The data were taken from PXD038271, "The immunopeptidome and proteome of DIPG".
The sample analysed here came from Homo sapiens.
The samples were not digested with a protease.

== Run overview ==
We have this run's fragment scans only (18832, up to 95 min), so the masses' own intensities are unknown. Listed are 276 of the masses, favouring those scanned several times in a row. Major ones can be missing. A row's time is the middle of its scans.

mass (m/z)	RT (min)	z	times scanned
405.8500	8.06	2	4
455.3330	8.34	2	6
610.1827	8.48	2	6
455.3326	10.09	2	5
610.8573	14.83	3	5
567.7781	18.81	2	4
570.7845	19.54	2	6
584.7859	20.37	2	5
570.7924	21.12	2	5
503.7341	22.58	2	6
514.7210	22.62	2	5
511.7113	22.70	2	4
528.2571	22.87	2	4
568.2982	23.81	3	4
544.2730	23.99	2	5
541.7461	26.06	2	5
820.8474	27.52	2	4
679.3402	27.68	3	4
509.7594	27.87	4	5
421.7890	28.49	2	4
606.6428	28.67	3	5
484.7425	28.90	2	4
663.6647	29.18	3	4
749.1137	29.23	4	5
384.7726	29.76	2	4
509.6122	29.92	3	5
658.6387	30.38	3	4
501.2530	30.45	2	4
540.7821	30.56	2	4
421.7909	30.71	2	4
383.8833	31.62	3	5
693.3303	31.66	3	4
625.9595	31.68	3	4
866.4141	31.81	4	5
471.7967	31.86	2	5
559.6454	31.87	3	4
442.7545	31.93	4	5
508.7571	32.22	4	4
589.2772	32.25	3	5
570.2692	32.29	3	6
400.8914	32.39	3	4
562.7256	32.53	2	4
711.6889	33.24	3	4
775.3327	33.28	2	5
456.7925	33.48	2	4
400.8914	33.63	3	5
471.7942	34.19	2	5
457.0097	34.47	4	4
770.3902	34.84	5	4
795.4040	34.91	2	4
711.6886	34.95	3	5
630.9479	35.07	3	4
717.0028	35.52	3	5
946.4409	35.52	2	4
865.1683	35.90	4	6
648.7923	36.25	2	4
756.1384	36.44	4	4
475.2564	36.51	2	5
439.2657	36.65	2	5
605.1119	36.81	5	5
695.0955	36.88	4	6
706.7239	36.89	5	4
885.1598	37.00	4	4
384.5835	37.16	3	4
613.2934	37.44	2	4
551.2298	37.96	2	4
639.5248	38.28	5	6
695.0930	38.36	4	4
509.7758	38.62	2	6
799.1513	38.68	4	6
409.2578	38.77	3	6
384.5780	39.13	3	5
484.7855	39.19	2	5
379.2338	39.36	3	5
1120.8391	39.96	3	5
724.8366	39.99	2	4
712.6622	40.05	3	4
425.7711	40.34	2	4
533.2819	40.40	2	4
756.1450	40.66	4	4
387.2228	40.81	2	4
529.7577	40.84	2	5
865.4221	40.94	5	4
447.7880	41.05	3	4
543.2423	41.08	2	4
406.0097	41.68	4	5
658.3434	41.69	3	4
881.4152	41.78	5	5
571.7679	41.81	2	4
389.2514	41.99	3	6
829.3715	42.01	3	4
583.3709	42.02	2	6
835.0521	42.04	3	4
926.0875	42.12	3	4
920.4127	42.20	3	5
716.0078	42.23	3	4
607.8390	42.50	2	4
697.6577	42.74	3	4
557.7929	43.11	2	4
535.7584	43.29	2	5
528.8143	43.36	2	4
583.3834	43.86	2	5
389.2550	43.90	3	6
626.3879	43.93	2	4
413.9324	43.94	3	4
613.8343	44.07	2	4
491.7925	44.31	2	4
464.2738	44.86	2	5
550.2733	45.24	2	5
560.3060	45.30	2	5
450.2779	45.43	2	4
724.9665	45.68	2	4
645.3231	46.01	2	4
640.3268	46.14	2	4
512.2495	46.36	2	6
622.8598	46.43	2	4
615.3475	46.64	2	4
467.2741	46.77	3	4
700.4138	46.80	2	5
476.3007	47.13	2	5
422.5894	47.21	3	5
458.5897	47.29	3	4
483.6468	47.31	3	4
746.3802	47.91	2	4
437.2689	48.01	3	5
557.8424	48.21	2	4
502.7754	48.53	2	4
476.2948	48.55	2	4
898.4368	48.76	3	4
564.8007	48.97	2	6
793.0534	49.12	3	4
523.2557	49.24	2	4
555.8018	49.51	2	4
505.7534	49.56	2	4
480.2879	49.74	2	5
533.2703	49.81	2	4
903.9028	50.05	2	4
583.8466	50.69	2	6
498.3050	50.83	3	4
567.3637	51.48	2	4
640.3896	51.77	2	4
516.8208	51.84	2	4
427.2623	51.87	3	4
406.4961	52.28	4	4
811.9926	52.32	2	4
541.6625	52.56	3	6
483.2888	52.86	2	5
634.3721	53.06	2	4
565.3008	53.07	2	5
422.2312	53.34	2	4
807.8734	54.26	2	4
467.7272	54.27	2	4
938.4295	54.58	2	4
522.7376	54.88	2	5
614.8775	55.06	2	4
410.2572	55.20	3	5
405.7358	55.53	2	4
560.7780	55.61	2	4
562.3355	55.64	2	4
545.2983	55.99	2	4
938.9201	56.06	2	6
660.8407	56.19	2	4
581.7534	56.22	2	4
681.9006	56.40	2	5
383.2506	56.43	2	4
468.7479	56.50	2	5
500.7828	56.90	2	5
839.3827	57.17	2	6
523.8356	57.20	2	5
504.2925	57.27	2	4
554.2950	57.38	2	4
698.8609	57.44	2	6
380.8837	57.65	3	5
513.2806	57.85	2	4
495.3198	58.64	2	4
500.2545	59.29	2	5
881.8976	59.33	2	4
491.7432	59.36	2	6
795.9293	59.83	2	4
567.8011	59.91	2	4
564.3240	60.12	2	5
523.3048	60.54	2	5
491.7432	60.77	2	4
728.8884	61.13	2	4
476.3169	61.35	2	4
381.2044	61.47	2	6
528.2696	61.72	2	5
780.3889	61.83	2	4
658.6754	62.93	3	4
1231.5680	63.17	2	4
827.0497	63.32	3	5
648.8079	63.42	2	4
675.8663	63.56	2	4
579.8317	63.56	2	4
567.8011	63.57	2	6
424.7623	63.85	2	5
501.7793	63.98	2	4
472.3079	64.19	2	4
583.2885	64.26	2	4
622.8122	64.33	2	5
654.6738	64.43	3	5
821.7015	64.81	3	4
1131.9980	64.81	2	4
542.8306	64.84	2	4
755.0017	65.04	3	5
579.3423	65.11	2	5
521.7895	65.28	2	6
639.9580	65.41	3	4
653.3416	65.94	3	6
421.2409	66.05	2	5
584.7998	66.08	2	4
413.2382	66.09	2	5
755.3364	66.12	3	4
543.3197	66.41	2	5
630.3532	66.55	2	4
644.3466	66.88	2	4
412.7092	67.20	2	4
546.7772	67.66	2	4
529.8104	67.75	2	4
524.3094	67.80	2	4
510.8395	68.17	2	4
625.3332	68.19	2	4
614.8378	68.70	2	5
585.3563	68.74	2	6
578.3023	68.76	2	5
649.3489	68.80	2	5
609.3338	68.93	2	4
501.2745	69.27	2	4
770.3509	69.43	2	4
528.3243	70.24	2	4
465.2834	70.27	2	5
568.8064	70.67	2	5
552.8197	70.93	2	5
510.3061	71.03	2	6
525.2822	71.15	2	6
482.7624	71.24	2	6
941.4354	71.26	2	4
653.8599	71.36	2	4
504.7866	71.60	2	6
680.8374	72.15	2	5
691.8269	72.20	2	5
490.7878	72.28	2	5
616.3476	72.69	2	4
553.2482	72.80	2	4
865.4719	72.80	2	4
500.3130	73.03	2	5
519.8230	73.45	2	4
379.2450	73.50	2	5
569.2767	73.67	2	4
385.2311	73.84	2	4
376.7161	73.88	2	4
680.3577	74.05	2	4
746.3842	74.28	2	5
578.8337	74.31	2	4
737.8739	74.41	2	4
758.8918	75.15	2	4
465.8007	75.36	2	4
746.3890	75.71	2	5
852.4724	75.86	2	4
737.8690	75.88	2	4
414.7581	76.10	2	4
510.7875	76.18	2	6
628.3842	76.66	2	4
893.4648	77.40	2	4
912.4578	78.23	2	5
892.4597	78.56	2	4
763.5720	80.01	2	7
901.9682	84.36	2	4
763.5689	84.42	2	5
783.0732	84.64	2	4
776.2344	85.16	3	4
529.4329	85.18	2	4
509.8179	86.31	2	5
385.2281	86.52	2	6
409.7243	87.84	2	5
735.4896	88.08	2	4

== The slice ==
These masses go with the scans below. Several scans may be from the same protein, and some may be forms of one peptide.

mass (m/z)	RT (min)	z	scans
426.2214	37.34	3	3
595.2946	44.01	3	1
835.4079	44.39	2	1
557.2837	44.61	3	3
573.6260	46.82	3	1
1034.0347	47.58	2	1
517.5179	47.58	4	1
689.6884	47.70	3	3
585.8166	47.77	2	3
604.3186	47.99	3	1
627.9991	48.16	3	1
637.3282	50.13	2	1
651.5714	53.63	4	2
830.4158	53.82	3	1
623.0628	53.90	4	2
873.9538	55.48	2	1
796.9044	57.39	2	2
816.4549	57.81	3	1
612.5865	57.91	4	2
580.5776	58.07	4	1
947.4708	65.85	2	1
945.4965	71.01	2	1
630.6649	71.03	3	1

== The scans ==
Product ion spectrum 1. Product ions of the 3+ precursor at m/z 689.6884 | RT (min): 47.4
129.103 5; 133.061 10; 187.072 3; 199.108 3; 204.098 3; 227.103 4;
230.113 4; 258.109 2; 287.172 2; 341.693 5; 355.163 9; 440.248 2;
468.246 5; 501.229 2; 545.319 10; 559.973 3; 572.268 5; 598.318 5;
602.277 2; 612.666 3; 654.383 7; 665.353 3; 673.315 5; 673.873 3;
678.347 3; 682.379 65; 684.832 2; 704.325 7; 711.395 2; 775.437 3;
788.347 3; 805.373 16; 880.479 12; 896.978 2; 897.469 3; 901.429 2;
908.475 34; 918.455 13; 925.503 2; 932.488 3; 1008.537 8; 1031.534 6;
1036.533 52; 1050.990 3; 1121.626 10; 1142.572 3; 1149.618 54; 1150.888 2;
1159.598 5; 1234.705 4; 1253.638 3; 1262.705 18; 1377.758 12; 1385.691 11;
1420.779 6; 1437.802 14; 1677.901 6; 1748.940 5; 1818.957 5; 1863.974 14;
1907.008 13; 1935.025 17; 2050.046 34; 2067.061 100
Peptide: RQLFHPEQLITGKEDAAN (prob. 50%) or RQIFHPEQLITGKEDAAN (prob. 50%)
Mass alone cannot separate the I and L versions.
Source protein: Tubulin alpha-1B chain (TUBA1B, P68363) (or a close relative)
What each peak is (first sequence): 2067.061 = parent; 682.379 = b_5; 1149.618 = b_9; 1036.533 = b_8; 908.475 = b_7; 1262.705 = b_10; 1935.025 = b_17; 805.373 = y_8; 1863.974 = b_16; 918.455 = y_9; 1907.008 = a_17; 880.479 = a_7; 1385.691 = y_13; 1121.626 = a_9; 133.061 = y_1; 545.319 = b_4; 355.163 = int. PEQ; 1008.537 = a_8; 654.383 = a_5; 704.325 = y_7; 1677.901 = b_14; 1031.534 = y_10; 1420.779 = b_12; 341.693 = b_5 2+; 1159.598 = y_11; 468.246 = int. PEQL; 1234.705 = a_10; 227.103 = int. PE; 932.488 = b_16 2+; 204.098 = y_2; 788.347 = y_8-NH3; 665.353 = b_5-NH3; 199.108 = int. PE-CO; 1142.572 = y_11-NH3; 187.072 = y_2-NH3; 684.832 = y_13-NH3 2+; 896.978 = b_15 2+; 258.109 = y_3-NH3; 901.429 = y_9-NH3; 287.172 = int. TGK

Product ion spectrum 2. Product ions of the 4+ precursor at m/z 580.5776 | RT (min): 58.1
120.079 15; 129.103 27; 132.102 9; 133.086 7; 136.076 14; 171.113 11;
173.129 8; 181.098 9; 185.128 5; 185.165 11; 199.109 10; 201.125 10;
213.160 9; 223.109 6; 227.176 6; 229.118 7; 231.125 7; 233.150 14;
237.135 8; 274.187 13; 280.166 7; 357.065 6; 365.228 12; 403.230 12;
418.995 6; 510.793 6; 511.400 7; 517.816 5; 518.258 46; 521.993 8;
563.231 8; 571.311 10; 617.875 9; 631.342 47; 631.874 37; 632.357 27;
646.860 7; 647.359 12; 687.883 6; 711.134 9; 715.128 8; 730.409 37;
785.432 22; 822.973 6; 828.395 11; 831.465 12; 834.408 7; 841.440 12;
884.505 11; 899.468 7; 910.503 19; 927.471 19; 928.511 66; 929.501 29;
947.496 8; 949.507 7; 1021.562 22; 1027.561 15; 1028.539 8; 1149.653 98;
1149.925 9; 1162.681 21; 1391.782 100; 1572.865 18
Peptide: KHVPRAVFVDLEPTVIDEVR (prob. 99%)
Source protein: Tubulin alpha-1B chain (TUBA1B, P68363) (or a close relative)
What each peak is: 1391.782 = b_12; 1149.653 = b_10; 928.511 = y_8; 631.342 = y_5; 518.258 = y_4; 631.874 = b_11 2+; 730.409 = y_6; 929.501 = y_16 2+; 910.503 = y_8-H2O; 1572.865 = b_14-NH3; 1027.561 = y_18 2+; 120.079 = Imm-F; 274.187 = y_2; 831.465 = y_7; 403.230 = y_3; 365.228 = b_3; 171.113 = int. AV; 185.165 = int. VI-CO; 199.109 = int. PT; 201.125 = int. TV; 181.098 = int. PT-H2O; 213.160 = int. VI; 237.135 = int. HV; 173.129 = int. TV-CO; 229.118 = int. DL; 687.883 = b_12-NH3 2+; 517.816 = b_9 2+

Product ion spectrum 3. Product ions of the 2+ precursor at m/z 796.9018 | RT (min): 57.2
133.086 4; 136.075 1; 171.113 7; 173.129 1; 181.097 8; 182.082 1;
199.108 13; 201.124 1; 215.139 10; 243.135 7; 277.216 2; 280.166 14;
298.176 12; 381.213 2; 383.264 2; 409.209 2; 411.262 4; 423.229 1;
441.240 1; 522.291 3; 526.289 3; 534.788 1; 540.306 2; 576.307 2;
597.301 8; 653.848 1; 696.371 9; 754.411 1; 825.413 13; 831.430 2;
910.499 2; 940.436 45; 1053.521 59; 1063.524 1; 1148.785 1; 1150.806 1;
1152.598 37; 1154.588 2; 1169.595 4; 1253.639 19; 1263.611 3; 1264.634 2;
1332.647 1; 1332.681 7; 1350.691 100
Peptide: LEPTVIDEVRTGTY (prob. 99%)
Source protein: Tubulin alpha-1B chain (TUBA1B, P68363) (or a close relative)
What each peak is: 1350.691 = y_12; 1053.521 = y_9; 940.436 = y_8; 1152.598 = y_10; 1253.639 = y_11; 280.166 = int. PTV-H2O; 199.108 = int. PT; 825.413 = y_7; 298.176 = int. PTV; 215.139 = a_2; 696.371 = y_6; 181.097 = int. PT-H2O; 597.301 = y_5; 1332.681 = y_12-H2O; 243.135 = b_2; 171.113 = int. PT-CO; 411.262 = int. PTVI; 522.291 = b_5-H2O; 526.289 = int. PTVID; 540.306 = b_5; 201.124 = int. TV; 173.129 = int. TV-CO; 441.240 = b_4; 423.229 = b_4-H2O; 136.075 = Imm-Y; 182.082 = y_1

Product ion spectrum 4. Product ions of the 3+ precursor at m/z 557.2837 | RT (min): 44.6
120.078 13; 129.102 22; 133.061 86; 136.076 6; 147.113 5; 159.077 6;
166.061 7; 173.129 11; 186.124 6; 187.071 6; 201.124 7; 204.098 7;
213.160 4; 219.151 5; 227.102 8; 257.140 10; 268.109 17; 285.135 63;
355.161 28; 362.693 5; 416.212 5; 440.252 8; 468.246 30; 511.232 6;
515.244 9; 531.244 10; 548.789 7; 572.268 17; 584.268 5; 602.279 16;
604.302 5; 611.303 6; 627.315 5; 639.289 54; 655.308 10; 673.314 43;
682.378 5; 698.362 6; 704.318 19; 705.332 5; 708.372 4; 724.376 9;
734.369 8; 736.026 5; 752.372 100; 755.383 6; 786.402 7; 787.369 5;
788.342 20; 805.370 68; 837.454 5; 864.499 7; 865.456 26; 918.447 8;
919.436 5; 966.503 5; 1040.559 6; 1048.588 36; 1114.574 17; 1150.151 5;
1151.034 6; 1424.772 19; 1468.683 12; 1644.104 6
Peptide: FHPEQLITGKEDAAN (prob. 99%)
Source protein: Tubulin alpha-1B chain (TUBA1B, P68363) (or a close relative)
What each peak is: 752.372 = b_6; 133.061 = y_1; 805.370 = y_8; 285.135 = b_2; 639.289 = b_5; 468.246 = int. PEQL; 355.161 = int. PEQ; 865.456 = b_7; 788.342 = y_8-NH3; 704.318 = y_7; 257.140 = a_2; 724.376 = a_6; 734.369 = b_6-H2O; 227.102 = int. PE; 918.447 = y_9; 204.098 = y_2; 511.232 = b_4; 187.071 = y_2-NH3; 186.124 = int. GK; 159.077 = int. TG; 416.212 = int. TGKE; 682.378 = int. PEQLIT; 966.503 = b_8

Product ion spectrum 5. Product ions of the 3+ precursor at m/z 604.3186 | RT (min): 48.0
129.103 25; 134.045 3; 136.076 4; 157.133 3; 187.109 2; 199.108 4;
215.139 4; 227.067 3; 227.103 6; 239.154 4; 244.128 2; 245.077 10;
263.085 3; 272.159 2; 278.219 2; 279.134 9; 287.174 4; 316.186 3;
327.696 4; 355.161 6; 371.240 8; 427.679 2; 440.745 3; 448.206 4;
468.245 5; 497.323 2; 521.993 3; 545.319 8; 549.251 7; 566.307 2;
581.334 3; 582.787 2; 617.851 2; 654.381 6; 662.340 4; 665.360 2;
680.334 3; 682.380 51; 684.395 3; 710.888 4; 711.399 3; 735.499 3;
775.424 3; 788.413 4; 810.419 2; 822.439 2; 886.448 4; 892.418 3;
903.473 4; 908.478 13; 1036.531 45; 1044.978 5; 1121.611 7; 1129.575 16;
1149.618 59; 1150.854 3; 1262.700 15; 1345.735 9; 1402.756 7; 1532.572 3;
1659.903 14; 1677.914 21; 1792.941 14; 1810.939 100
Peptide: RQLFHPEQLITGKED (prob. 50%) or RQIFHPEQLITGKED (prob. 50%)
Mass alone cannot separate the I and L versions.
Source protein: Tubulin alpha-1B chain (TUBA1B, P68363) (or a close relative)
What each peak is (first sequence): 1810.939 = parent; 1149.618 = b_9; 682.380 = b_5; 1036.531 = b_8; 1677.914 = b_14; 1129.575 = y_10; 1262.700 = b_10; 1659.903 = b_14-H2O; 908.478 = b_7; 245.077 = y_2-H2O; 1345.735 = b_11-H2O; 545.319 = b_4; 1402.756 = b_12-H2O; 549.251 = y_5; 227.103 = int. PE; 355.161 = int. PEQ; 654.381 = a_5; 468.245 = int. PEQL; 903.473 = y_8; 448.206 = y_4; 710.888 = b_12 2+; 199.108 = int. PE-CO; 662.340 = y_6; 287.174 = int. TGK; 215.139 = int. IT; 886.448 = y_8-NH3; 775.424 = y_7; 134.045 = y_1; 263.085 = y_2; 566.307 = b_9-H2O 2+; 665.360 = b_5-NH3; 272.159 = int. ITG

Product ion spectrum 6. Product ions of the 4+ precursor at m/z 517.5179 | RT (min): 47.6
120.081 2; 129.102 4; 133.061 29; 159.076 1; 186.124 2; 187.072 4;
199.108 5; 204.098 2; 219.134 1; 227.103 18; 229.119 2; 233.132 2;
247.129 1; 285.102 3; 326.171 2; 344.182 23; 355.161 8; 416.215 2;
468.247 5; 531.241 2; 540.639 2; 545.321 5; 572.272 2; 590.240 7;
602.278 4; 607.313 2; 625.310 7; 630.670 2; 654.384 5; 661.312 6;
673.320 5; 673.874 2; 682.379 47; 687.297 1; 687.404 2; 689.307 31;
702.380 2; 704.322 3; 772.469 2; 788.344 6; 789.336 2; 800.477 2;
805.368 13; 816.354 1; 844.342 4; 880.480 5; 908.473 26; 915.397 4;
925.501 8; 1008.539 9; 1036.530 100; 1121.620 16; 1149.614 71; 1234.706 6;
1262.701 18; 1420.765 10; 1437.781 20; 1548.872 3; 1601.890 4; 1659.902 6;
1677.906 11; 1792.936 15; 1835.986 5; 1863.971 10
Peptide: RQLFHPEQLITGKEDAAN (prob. 50%) or RQIFHPEQLITGKEDAAN (prob. 50%)
Mass alone cannot separate the I and L versions.
Source protein: Tubulin alpha-1B chain (TUBA1B, P68363) (or a close relative)
What each peak is (first sequence): 1036.530 = b_8; 1149.614 = b_9; 682.379 = b_5; 133.061 = y_1; 908.473 = b_7; 1262.701 = b_10; 227.103 = int. PE; 1121.620 = a_9; 1792.936 = b_15; 805.368 = y_8; 1677.906 = b_14; 1863.971 = b_16; 1420.765 = b_12; 1008.539 = a_8; 355.161 = int. PEQ; 1234.706 = a_10; 1659.902 = b_14-H2O; 788.344 = y_8-NH3; 199.108 = int. PE-CO; 1835.986 = a_16; 880.480 = a_7; 545.321 = b_4; 468.247 = int. PEQL; 654.384 = a_5; 187.072 = y_2-NH3; 1548.872 = b_13; 704.322 = y_7; 702.380 = b_12-NH3 2+; 204.098 = y_2; 120.081 = Imm-F; 416.215 = int. TGKE; 186.124 = int. GK; 159.076 = int. TG; 687.297 = y_7-NH3

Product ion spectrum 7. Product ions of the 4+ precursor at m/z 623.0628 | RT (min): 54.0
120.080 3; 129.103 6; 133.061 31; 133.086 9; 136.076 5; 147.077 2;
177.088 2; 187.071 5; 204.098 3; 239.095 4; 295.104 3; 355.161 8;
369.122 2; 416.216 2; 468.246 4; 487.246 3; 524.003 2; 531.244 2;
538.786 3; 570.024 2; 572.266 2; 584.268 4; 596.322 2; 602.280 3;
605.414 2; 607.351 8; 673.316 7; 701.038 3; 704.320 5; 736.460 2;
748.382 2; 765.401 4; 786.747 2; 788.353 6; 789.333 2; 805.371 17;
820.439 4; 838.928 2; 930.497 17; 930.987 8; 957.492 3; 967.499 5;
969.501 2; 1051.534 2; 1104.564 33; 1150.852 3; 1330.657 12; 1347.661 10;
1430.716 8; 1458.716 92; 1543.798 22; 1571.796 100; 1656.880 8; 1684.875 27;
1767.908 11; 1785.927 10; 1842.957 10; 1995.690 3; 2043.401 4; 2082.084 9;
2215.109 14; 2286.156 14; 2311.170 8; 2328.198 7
Against scan 4, the neutral mass is about 819.39 Da heavier. The peaks in common include scan 4's y_1, y_2, y_7 and y_8. Shifted by that mass: scan 4's b_6 to 1571.796 (b_13 here), b_7 to 1684.875 (b_14 here), b_8 to 1785.927 (b_15 here).
Peptide: TGTYRQLFHPEQLITGKEDAAN (prob. 99%)
Source protein: Tubulin alpha-1B chain (TUBA1B, P68363) (or a close relative)
What each peak is: 1571.796 = b_13; 1458.716 = b_12; 1104.564 = b_9; 133.061 = y_1; 1684.875 = b_14; 1543.798 = a_13; 805.371 = y_8; 2215.109 = b_19; 2286.156 = b_20; 1330.657 = b_11; 1767.908 = b_15-H2O; 1785.927 = b_15; 1842.957 = b_16; 2082.084 = b_18-H2O; 1430.716 = a_12; 355.161 = int. PEQ; 1656.880 = a_14; 788.353 = y_8-NH3; 136.076 = Imm-Y; 704.320 = y_7; 187.071 = y_2-NH3; 967.499 = b_8; 820.439 = b_7; 468.246 = int. PEQL; 204.098 = y_2; 120.080 = Imm-F; 416.216 = int. TGKE

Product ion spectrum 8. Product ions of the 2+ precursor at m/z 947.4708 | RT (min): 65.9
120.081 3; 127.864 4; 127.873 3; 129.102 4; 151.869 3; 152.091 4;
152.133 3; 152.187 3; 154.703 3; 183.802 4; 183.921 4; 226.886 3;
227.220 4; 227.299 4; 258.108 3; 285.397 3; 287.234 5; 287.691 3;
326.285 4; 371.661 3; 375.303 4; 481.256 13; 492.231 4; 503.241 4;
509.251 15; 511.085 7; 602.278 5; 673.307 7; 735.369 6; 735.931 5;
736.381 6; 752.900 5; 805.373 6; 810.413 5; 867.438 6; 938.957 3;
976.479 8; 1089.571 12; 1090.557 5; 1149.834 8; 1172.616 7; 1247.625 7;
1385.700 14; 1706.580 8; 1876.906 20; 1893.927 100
Peptide: [-17.0265]-QLFHPEQLITGKEDAAN (prob. 45%) or [-17.0265]-QIFHPEQLITGKEDAAN (prob. 45%)
Mass alone cannot separate the I and L versions.
Source protein: Tubulin alpha-1B chain (TUBA1B, P68363) (or a close relative)
What each peak is (first sequence): 1893.927 = parent; 509.251 = b_4; 1385.700 = y_13; 481.256 = a_4; 1089.571 = b_9; 976.479 = b_8; 1172.616 = b_10-H2O; 1247.625 = b_11; 805.373 = y_8; 810.413 = b_14 2+; 752.900 = b_13 2+; 492.231 = b_4-NH3; 258.108 = y_3-NH3; 120.081 = Imm-F; 938.957 = parent-NH3 2+

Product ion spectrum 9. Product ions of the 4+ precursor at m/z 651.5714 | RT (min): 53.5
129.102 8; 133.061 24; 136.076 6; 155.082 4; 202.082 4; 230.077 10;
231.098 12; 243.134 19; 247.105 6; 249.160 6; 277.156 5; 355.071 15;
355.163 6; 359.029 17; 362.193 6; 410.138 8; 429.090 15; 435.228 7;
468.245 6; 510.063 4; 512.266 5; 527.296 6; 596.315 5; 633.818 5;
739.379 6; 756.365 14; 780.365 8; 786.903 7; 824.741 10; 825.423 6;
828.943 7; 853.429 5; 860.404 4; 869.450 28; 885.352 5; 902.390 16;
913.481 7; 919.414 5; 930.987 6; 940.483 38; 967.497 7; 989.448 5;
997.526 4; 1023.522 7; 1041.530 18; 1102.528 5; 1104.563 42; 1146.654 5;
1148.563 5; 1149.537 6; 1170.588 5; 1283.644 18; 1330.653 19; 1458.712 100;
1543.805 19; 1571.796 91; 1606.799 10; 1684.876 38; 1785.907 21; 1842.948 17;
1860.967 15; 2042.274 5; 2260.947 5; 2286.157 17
Compared with scan 7, the neutral mass is about 114.03 Da heavier. Shared peaks include that scan's b_11, b_12, b_13, b_14, b_15, b_16, b_20 and y_1. Shifted by that mass: scan 7's y_8 to 919.414 (y_9 here).
Peptide: TGTYRQLFHPEQLITGKEDAANN (prob. 99%)
Source protein: Tubulin alpha-1B chain (TUBA1B, P68363) (or a close relative)
What each peak is: 1458.712 = b_12; 1571.796 = b_13; 1104.563 = b_9; 1684.876 = b_14; 133.061 = y_1; 1785.907 = b_15; 1330.653 = b_11; 1543.805 = a_13; 1041.530 = b_18-H2O 2+; 2286.157 = b_20; 1842.948 = b_16; 902.390 = y_9-NH3; 230.077 = y_2-NH3; 967.497 = b_8; 913.481 = b_16-NH3 2+; 247.105 = y_2; 355.163 = int. PEQ; 468.245 = int. PEQL; 136.076 = Imm-Y; 1170.588 = b_21-NH3 2+; 919.414 = y_9

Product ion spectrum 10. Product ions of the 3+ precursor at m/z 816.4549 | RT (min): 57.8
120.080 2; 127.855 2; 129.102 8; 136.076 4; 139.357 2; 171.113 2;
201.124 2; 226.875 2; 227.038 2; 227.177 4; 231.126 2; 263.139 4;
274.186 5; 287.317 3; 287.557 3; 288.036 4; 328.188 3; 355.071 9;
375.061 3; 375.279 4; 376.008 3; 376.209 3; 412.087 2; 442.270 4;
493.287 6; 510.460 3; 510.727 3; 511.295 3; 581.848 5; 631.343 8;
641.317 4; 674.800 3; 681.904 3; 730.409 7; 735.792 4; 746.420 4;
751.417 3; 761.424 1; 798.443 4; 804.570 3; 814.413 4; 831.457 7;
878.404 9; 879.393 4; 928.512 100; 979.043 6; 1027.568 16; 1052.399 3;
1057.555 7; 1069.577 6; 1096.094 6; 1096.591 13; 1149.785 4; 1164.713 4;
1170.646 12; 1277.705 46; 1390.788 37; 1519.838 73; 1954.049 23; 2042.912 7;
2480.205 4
Relative to scan 2, the neutral mass is about 128.06 Da heavier. Shared peaks include that scan's y_2, y_5, y_6, y_7, y_8 and y_18 2+. Moved by the same mass, divided by the ion's charge: scan 2's b_3 to 493.287 (b_5 here), b_9 2+ to 581.848 (b_11 2+ here), b_10 to 1277.705 (b_12 here), b_12 to 1519.838 (b_14 here).
Peptide: AGKHVPRAVFVDLEPTVIDEVR (prob. 99%)
Source protein: Tubulin alpha-1B chain (TUBA1B, P68363) (or a close relative)
What each peak is: 928.512 = y_8; 1519.838 = b_14; 1277.705 = b_12; 1390.788 = b_13; 1027.568 = y_18 2+; 1096.591 = y_19 2+ M+1; 1170.646 = y_10; 631.343 = y_5; 1057.555 = y_9; 730.409 = y_6; 831.457 = y_7; 1096.094 = y_19 2+; 493.287 = b_5; 274.186 = y_2; 581.848 = b_11 2+; 751.417 = b_14-H2O 2+; 328.188 = int. VDL; 376.209 = b_4-H2O; 120.080 = b_3-H2O 2+; 201.124 = int. TV; 171.113 = int. AV

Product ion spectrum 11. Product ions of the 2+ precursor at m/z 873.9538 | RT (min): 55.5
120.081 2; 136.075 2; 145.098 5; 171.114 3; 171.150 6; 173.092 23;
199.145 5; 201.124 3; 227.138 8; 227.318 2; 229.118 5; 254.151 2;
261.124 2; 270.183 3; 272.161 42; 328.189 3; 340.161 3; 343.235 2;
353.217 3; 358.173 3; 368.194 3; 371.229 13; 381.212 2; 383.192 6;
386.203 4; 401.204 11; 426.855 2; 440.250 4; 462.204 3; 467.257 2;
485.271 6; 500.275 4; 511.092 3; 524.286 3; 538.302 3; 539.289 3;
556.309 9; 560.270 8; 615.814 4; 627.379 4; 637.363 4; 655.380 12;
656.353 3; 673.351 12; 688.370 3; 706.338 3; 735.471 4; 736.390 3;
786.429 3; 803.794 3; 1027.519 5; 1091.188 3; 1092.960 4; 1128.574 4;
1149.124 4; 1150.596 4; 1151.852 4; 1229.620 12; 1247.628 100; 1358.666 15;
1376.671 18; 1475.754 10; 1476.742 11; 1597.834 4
Peptide: TAVVEPYNSILTTHTT (prob. 99%)
Source protein: Tubulin alpha-1B chain (TUBA1B, P68363) (or a close relative)
What each peak is: 1247.628 = y_11; 272.161 = b_3; 173.092 = b_2; 1376.671 = y_12; 1358.666 = y_12-H2O; 371.229 = b_4; 673.351 = y_6; 1229.620 = y_11-H2O; 560.270 = y_5; 171.150 = int. VV-CO; 199.145 = int. VV; 229.118 = int. VE; 145.098 = a_2; 500.275 = b_5; 201.124 = int. SI; 340.161 = y_3-H2O; 358.173 = y_3; 328.189 = int. VVE; 786.429 = y_7; 688.370 = int. PYNSIL; 171.114 = int. AV; 353.217 = b_4-H2O; 270.183 = int. AVV; 343.235 = a_4; 261.124 = int. PY; 136.075 = Imm-Y; 254.151 = b_3-H2O

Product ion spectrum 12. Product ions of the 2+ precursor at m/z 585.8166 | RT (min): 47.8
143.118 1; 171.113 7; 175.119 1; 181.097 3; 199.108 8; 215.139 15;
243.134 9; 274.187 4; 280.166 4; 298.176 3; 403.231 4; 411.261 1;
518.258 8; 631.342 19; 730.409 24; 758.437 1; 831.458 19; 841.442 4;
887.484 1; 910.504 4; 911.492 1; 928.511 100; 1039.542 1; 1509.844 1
Compared with scan 3, this peptide measures about 422.17 Da lighter. Recurring here: that scan's b_2. Moved by the same mass: scan 3's y_7 to 403.231 (y_3 here), y_8 to 518.258 (y_4 here), y_9 to 631.342 (y_5 here), y_11 to 831.458 (y_7 here), y_12 to 928.511 (y_8 here).
Peptide: LEPTVIDEVR (prob. 99%)
Source protein: Tubulin alpha-1B chain (TUBA1B, P68363) (or a close relative)
What each peak is: 928.511 = y_8; 730.409 = y_6; 831.458 = y_7; 631.342 = y_5; 215.139 = a_2; 243.134 = b_2; 199.108 = int. PT; 518.258 = y_4; 171.113 = int. PT-CO; 274.187 = y_2; 280.166 = int. PTV-H2O; 910.504 = y_8-H2O; 403.231 = y_3; 181.097 = int. PT-H2O; 298.176 = int. PTV; 175.119 = y_1; 411.261 = int. PTVI; 1039.542 = y_9-H2O; 911.492 = y_8-NH3

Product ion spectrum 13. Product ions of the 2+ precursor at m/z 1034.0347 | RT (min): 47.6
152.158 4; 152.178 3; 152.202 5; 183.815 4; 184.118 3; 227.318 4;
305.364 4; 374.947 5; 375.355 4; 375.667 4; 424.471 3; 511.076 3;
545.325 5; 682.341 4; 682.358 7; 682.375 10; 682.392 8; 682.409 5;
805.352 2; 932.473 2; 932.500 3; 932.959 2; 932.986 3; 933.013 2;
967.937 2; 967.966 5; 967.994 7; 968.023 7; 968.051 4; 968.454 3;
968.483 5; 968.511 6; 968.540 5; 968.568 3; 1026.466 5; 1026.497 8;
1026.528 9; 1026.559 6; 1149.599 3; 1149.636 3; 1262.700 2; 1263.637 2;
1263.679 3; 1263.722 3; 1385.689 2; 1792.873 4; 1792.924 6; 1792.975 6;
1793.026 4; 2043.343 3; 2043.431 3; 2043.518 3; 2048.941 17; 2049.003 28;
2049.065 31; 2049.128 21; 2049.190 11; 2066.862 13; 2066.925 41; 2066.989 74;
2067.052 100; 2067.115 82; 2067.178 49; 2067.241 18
Peptide: RQLFHPEQLITGKEDAAN (prob. 45%) or RQIFHPEQLITGKEDAAN (prob. 45%)
Mass alone cannot separate the I and L versions.
Source protein: Tubulin alpha-1B chain (TUBA1B, P68363) (or a close relative)
What each peak is (first sequence): 2067.052 = parent; 682.375 = b_5; 967.994 = b_17 2+; 1792.924 = b_15; 545.325 = b_4; 932.500 = b_16 2+; 1149.599 = b_9; 1262.700 = b_10; 1385.689 = y_13

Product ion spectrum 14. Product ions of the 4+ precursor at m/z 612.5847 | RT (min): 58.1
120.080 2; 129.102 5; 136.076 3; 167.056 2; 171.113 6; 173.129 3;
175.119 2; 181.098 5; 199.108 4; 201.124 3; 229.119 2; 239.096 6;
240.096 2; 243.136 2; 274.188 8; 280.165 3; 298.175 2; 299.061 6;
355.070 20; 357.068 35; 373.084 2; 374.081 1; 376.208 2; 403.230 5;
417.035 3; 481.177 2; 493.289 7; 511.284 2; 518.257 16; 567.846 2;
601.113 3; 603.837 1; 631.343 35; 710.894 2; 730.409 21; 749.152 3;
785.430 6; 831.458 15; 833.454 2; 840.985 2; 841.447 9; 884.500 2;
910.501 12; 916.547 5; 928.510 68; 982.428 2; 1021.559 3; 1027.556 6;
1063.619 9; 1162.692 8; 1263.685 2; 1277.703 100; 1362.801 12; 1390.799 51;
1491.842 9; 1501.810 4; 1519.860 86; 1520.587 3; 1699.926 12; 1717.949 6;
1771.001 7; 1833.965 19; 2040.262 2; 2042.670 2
The same neutral mass as scan 10, in a different charge state and at about the same time. The peaks in common include that scan's b_5, b_12, b_13, y_2, y_5, y_6, y_7 and y_8.
Peptide: AGKHVPRAVFVDLEPTVIDEVR (prob. 99%)
Source protein: Tubulin alpha-1B chain (TUBA1B, P68363) (or a close relative)
What each peak is: 1277.703 = b_12; 928.510 = y_8; 1390.799 = b_13; 631.343 = y_5; 730.409 = y_6; 518.257 = y_4; 831.458 = y_7; 1362.801 = a_13; 1699.926 = b_16-H2O; 910.501 = y_8-H2O; 1063.619 = b_10; 1162.692 = b_11; 274.188 = y_2; 493.289 = b_5; 1717.949 = b_16; 171.113 = int. AV; 181.098 = int. PT-H2O; 403.230 = y_3; 916.547 = b_9; 199.108 = int. PT; 173.129 = int. TV-CO; 201.124 = int. TV; 280.165 = int. PTV-H2O; 229.119 = int. DL; 175.119 = y_1; 376.208 = b_4-H2O; 120.080 = b_3-H2O 2+; 298.175 = int. PTV; 243.136 = int. LE

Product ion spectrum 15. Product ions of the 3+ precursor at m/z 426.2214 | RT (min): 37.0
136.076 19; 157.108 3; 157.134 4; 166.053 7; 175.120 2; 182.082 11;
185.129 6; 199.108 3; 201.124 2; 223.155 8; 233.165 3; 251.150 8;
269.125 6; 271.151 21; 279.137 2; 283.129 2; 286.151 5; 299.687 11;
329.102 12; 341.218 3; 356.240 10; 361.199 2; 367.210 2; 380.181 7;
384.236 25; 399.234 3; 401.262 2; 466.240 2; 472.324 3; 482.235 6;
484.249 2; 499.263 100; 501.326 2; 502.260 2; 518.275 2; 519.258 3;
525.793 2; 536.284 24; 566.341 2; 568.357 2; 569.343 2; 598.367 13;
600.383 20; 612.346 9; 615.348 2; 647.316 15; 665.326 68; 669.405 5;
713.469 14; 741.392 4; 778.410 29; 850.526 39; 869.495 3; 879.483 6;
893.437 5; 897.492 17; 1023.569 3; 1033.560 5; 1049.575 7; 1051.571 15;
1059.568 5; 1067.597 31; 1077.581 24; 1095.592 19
Peptide: RNLDIERPTY (prob. 99%)
Source protein: Tubulin alpha-1B chain (TUBA1B, P68363) (or a close relative)
What each peak is: 499.263 = b_4; 665.326 = y_5; 1067.597 = a_9; 778.410 = y_6; 384.236 = b_3; 1077.581 = b_9-H2O; 536.284 = y_4; 271.151 = b_2; 1095.592 = b_9; 136.076 = Imm-Y; 897.492 = b_7; 647.316 = y_5-H2O; 182.082 = y_1; 356.240 = a_3; 612.346 = b_5; 380.181 = y_3; 482.235 = b_4-NH3; 879.483 = b_7-H2O; 893.437 = y_7; 286.151 = int. ER; 741.392 = b_6; 399.234 = int. IER; 869.495 = a_7; 519.258 = y_4-NH3; 199.108 = int. PT; 484.249 = int. ERPT; 518.275 = y_4-H2O; 283.129 = y_2; 367.210 = b_3-NH3

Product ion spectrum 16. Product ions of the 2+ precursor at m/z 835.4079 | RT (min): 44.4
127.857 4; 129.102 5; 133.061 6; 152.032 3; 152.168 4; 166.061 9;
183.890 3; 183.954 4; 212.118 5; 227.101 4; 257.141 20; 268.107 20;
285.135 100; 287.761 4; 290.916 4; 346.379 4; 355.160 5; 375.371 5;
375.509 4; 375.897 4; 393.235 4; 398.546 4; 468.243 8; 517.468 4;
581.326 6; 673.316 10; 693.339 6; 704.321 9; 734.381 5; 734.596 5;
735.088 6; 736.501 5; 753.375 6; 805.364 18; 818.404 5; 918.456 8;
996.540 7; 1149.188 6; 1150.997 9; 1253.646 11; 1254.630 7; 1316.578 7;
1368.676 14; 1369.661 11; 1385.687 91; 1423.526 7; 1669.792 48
The same neutral mass as scan 4, at another charge and at about the same time. Recurring here: that scan's b_2, y_1, y_7, y_8 and y_9.
Peptide: FHPEQLITGKEDAAN (prob. 90%)
Source protein: Tubulin alpha-1B chain (TUBA1B, P68363) (or a close relative)
What each peak is: 285.135 = b_2; 1385.687 = y_13; 257.141 = a_2; 805.364 = y_8; 1368.676 = y_13-NH3; 704.321 = y_7; 918.456 = y_9; 468.243 = int. PEQL; 133.061 = y_1; 693.339 = y_13 2+; 581.326 = int. PEQLI; 753.375 = y_14-NH3 2+; 355.160 = int. PEQ; 227.101 = int. PE

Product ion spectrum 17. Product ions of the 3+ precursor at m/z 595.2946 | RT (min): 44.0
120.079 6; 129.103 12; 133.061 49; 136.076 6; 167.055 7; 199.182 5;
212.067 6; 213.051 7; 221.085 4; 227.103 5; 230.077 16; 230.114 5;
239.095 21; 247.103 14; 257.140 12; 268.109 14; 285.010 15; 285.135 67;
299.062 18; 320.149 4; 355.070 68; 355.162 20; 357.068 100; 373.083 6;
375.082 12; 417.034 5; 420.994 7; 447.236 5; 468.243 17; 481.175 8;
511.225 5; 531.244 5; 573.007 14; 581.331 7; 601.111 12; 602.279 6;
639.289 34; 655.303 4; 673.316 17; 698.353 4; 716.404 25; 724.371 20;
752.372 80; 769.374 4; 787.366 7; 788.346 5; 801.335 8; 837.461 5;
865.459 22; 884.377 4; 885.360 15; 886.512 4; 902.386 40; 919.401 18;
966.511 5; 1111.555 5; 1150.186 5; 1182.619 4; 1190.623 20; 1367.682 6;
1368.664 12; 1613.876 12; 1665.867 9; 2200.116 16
Compared with scan 4, this peptide measures about 114.03 Da heavier. Shared peaks include scan 4's b_2, b_4, b_5, b_6, b_7, b_8 and y_1. Shifted by that mass: that scan's y_8 to 919.401 (y_9 here).
Peptide: FHPEQLITGKEDAANN (prob. 99%)
Source protein: Tubulin alpha-1B chain (TUBA1B, P68363) (or a close relative)
What each peak is: 752.372 = b_6; 285.135 = b_2; 133.061 = y_1; 902.386 = y_9-NH3; 639.289 = b_5; 865.459 = b_7; 355.162 = int. PEQ; 919.401 = y_9; 468.243 = int. PEQL; 230.077 = y_2-NH3; 247.103 = y_2; 257.140 = a_2; 801.335 = y_8-NH3; 581.331 = int. PEQLI; 120.079 = Imm-F; 966.511 = b_8; 837.461 = a_7; 511.225 = b_4; 769.374 = b_14 2+; 698.353 = b_12 2+; 320.149 = b_5 2+

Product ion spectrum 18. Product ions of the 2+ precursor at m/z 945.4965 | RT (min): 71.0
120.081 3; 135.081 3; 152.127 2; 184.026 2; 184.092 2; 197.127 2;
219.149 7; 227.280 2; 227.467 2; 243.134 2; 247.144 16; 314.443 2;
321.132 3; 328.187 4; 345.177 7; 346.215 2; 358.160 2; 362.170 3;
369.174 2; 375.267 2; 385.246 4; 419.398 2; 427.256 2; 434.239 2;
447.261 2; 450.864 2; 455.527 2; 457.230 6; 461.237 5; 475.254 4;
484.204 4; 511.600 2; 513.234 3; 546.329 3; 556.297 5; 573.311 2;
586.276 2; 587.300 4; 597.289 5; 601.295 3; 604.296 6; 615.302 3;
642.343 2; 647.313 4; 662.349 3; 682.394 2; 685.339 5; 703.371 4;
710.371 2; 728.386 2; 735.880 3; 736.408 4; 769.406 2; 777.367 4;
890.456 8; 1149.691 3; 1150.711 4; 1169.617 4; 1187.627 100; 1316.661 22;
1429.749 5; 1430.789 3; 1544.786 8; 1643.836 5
Peptide: VFVDLEPTVIDEVRTGT (prob. 99%)
Source protein: Tubulin alpha-1B chain (TUBA1B, P68363) (or a close relative)
What each peak is: 1187.627 = y_11; 1316.661 = y_12; 247.144 = b_2; 890.456 = y_8; 1544.786 = y_14; 219.149 = a_2; 457.230 = int. VDLE; 1429.749 = y_13; 1643.836 = y_15; 461.237 = b_4; 475.254 = int. FVDL; 328.187 = int. VDL; 1169.617 = y_11-H2O; 703.371 = b_6; 777.367 = y_7; 120.081 = Imm-F; 362.170 = int. FVD; 662.349 = y_6; 358.160 = int. DLE; 346.215 = b_3; 434.239 = y_4; 243.134 = int. LE

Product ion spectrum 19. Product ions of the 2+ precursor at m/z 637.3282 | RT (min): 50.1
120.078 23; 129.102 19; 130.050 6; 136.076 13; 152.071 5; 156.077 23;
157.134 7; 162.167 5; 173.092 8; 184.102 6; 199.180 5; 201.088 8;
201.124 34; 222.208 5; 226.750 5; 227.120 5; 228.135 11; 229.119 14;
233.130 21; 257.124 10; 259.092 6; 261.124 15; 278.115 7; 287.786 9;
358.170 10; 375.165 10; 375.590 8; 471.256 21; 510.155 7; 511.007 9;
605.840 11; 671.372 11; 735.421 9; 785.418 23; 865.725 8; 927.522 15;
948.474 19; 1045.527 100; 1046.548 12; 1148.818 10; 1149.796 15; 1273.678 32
Peptide: VEPYNSILTTH (prob. 99%)
Source protein: Tubulin alpha-1B chain (TUBA1B, P68363) (or a close relative)
What each peak is: 1045.527 = y_9; 201.124 = a_2; 156.077 = y_1; 785.418 = y_7; 233.130 = int. PY-CO; 471.256 = y_4; 948.474 = y_8; 261.124 = int. PY; 229.119 = b_2; 136.076 = Imm-Y; 671.372 = y_6; 257.124 = y_2; 375.165 = int. PYN; 358.170 = y_3; 278.115 = int. YN

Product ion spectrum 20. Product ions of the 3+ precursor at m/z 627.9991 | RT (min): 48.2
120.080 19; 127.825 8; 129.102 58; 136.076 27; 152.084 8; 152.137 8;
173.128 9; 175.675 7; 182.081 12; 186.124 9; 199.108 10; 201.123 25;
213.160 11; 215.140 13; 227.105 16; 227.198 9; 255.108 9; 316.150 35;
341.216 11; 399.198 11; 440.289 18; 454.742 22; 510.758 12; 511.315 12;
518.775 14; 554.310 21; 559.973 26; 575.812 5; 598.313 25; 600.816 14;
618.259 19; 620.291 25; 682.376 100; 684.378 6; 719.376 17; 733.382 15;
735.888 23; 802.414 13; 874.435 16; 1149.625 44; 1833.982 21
Peptide: RQLFHPEQLITGKEDA (prob. 45%) or RQIFHPEQLITGKEDA (prob. 45%)
Mass alone cannot separate the I and L versions.
Source protein: Tubulin alpha-1B chain (TUBA1B, P68363) (or a close relative)
What each peak is (first sequence): 682.376 = b_5; 1149.625 = b_9; 620.291 = y_6; 454.742 = b_7 2+; 120.080 = Imm-F; 733.382 = y_7; 600.816 = y_11 2+; 518.775 = b_8 2+

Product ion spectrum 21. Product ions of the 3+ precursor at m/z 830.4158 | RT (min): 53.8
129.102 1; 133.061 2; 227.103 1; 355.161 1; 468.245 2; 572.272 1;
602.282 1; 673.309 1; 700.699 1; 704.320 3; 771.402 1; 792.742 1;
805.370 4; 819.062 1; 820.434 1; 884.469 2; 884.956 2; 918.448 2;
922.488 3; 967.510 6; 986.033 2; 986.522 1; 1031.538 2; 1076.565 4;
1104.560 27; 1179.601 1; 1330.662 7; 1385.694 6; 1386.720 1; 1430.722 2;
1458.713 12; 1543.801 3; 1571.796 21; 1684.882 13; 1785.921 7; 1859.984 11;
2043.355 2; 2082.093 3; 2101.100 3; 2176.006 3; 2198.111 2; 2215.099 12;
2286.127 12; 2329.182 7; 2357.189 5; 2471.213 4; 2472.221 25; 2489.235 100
The same neutral mass as scan 7, in a different charge state and at about the same time. Recurring here: that scan's b_12, b_13, b_14, b_15, b_19, y_1, y_7 and y_8.
Peptide: TGTYRQLFHPEQLITGKEDAAN (prob. 99%)
Source protein: Tubulin alpha-1B chain (TUBA1B, P68363) (or a close relative)
What each peak is: 2489.235 = parent; 1104.560 = b_9; 1571.796 = b_13; 1684.882 = b_14; 2215.099 = b_19; 1458.713 = b_12; 1330.662 = b_11; 2329.182 = a_21; 1785.921 = b_15; 1385.694 = y_13; 967.510 = b_8; 2357.189 = b_21; 1076.565 = a_9; 805.370 = y_8; 1543.801 = a_13; 2082.093 = b_18-H2O; 704.320 = y_7; 2198.111 = b_19-NH3; 133.061 = y_1; 918.448 = y_9; 884.469 = b_15-H2O 2+; 1031.538 = y_10; 468.245 = int. PEQL; 986.033 = b_17 2+; 884.956 = b_15-NH3 2+; 1430.722 = a_12; 355.161 = int. PEQ; 820.434 = b_7; 227.103 = int. PE

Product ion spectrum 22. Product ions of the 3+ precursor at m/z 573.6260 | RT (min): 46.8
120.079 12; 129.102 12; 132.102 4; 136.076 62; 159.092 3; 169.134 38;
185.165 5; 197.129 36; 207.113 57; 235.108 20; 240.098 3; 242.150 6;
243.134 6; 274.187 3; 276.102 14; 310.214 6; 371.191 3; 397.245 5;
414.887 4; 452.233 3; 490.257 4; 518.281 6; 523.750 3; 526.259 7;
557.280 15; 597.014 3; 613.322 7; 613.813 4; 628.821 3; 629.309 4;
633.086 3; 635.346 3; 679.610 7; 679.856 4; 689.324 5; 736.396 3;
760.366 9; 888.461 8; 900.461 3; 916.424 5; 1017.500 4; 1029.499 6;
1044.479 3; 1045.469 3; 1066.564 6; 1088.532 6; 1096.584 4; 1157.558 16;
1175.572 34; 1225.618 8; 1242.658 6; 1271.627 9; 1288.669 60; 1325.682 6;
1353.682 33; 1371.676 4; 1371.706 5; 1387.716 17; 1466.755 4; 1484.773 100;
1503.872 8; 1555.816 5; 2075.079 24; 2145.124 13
Peptide: YAPVISAEKAYHEQL (prob. 99%)
Source protein: Tubulin alpha-1B chain (TUBA1B, P68363) (or a close relative)
What each peak is: 1484.773 = y_13; 136.076 = Imm-Y; 1288.669 = y_11; 207.113 = a_2; 169.134 = int. PV-CO; 197.129 = int. PV; 1175.572 = y_10; 235.108 = b_2; 1387.716 = y_12; 1157.558 = y_10-H2O; 1271.627 = y_11-NH3; 760.366 = y_6; 888.461 = y_7; 526.259 = y_4; 243.134 = y_2-NH3; 1088.532 = y_9; 310.214 = int. PVI; 242.150 = y_2-H2O; 1555.816 = y_14; 689.324 = y_5; 397.245 = int. PVIS; 1466.755 = y_13-H2O; 132.102 = y_1; 1017.500 = y_8; 371.191 = y_3-H2O

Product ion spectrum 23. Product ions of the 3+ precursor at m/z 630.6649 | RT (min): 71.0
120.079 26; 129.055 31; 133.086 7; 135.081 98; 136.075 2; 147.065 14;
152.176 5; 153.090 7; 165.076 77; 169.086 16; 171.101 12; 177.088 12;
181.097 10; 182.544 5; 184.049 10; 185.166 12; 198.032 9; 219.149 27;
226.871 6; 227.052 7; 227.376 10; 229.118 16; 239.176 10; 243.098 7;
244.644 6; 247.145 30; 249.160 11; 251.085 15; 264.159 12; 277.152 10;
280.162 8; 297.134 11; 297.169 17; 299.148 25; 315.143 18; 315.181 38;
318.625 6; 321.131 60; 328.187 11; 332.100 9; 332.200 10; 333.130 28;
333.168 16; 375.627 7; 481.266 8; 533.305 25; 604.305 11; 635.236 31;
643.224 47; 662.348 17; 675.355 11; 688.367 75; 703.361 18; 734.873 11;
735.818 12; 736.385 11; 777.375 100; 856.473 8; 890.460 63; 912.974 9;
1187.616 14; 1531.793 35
Same neutral mass as scan 18, in a different charge state and at about the same time. Recurring here: scan 18's b_2, b_6, y_6, y_7 and y_8.
Peptide: VFVDLEPTVIDEVRTGT (prob. 90%)
Source protein: Tubulin alpha-1B chain (TUBA1B, P68363) (or a close relative)
What each peak is: 777.375 = y_7; 890.460 = y_8; 315.181 = int. RTG; 247.145 = b_2; 219.149 = a_2; 120.079 = Imm-F; 533.305 = y_5; 703.361 = b_6; 297.169 = int. RTG-H2O; 662.348 = y_6; 177.088 = y_2; 328.187 = int. VDL

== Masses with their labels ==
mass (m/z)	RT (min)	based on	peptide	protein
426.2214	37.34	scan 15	RNLDIERPTY	TUBA1B (or a close relative)
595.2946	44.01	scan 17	FHPEQLITGKEDAANN	TUBA1B (or a close relative)
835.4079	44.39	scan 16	FHPEQLITGKEDAAN	TUBA1B (or a close relative)
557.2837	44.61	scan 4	FHPEQLITGKEDAAN	TUBA1B (or a close relative)
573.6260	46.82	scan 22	YAPVISAEKAYHEQL	TUBA1B (or a close relative)
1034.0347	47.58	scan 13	RQLFHPEQLITGKEDAAN (I or L uncertain)	TUBA1B (or a close relative)
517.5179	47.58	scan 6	RQLFHPEQLITGKEDAAN (I or L uncertain)	TUBA1B (or a close relative)
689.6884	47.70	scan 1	RQLFHPEQLITGKEDAAN (I or L uncertain)	TUBA1B (or a close relative)
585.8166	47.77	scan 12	LEPTVIDEVR	TUBA1B (or a close relative)
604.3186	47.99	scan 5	RQLFHPEQLITGKED (I or L uncertain)	TUBA1B (or a close relative)
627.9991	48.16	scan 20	RQLFHPEQLITGKEDA (I or L uncertain)	TUBA1B (or a close relative)
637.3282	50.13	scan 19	VEPYNSILTTH	TUBA1B (or a close relative)
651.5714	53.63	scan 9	TGTYRQLFHPEQLITGKEDAANN	TUBA1B (or a close relative)
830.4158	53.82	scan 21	TGTYRQLFHPEQLITGKEDAAN	TUBA1B (or a close relative)
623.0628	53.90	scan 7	TGTYRQLFHPEQLITGKEDAAN	TUBA1B (or a close relative)
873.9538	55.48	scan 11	TAVVEPYNSILTTHTT	TUBA1B (or a close relative)
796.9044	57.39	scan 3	LEPTVIDEVRTGTY	TUBA1B (or a close relative)
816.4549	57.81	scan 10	AGKHVPRAVFVDLEPTVIDEVR	TUBA1B (or a close relative)
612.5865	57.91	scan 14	AGKHVPRAVFVDLEPTVIDEVR	TUBA1B (or a close relative)
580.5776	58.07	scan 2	KHVPRAVFVDLEPTVIDEVR	TUBA1B (or a close relative)
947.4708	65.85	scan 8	[-17.0265]-QLFHPEQLITGKEDAAN (I or L uncertain)	TUBA1B (or a close relative)
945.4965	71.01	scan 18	VFVDLEPTVIDEVRTGT	TUBA1B (or a close relative)
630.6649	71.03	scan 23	VFVDLEPTVIDEVRTGT	TUBA1B (or a close relative)

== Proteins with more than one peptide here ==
- Scans 1, 2, 3, 4, 5, 6, 7, 8, 9, 10, 11, 12, 13, 14, 15, 16, 17, 18, 19, 20, 21, 22 and 23: 17 peptides of Tubulin alpha-1B chain (TUBA1B, P68363). These scans cover residues 58-102, 179-194, 215-224 and 272-286 of its 451 residues. Each could also come from a close relative.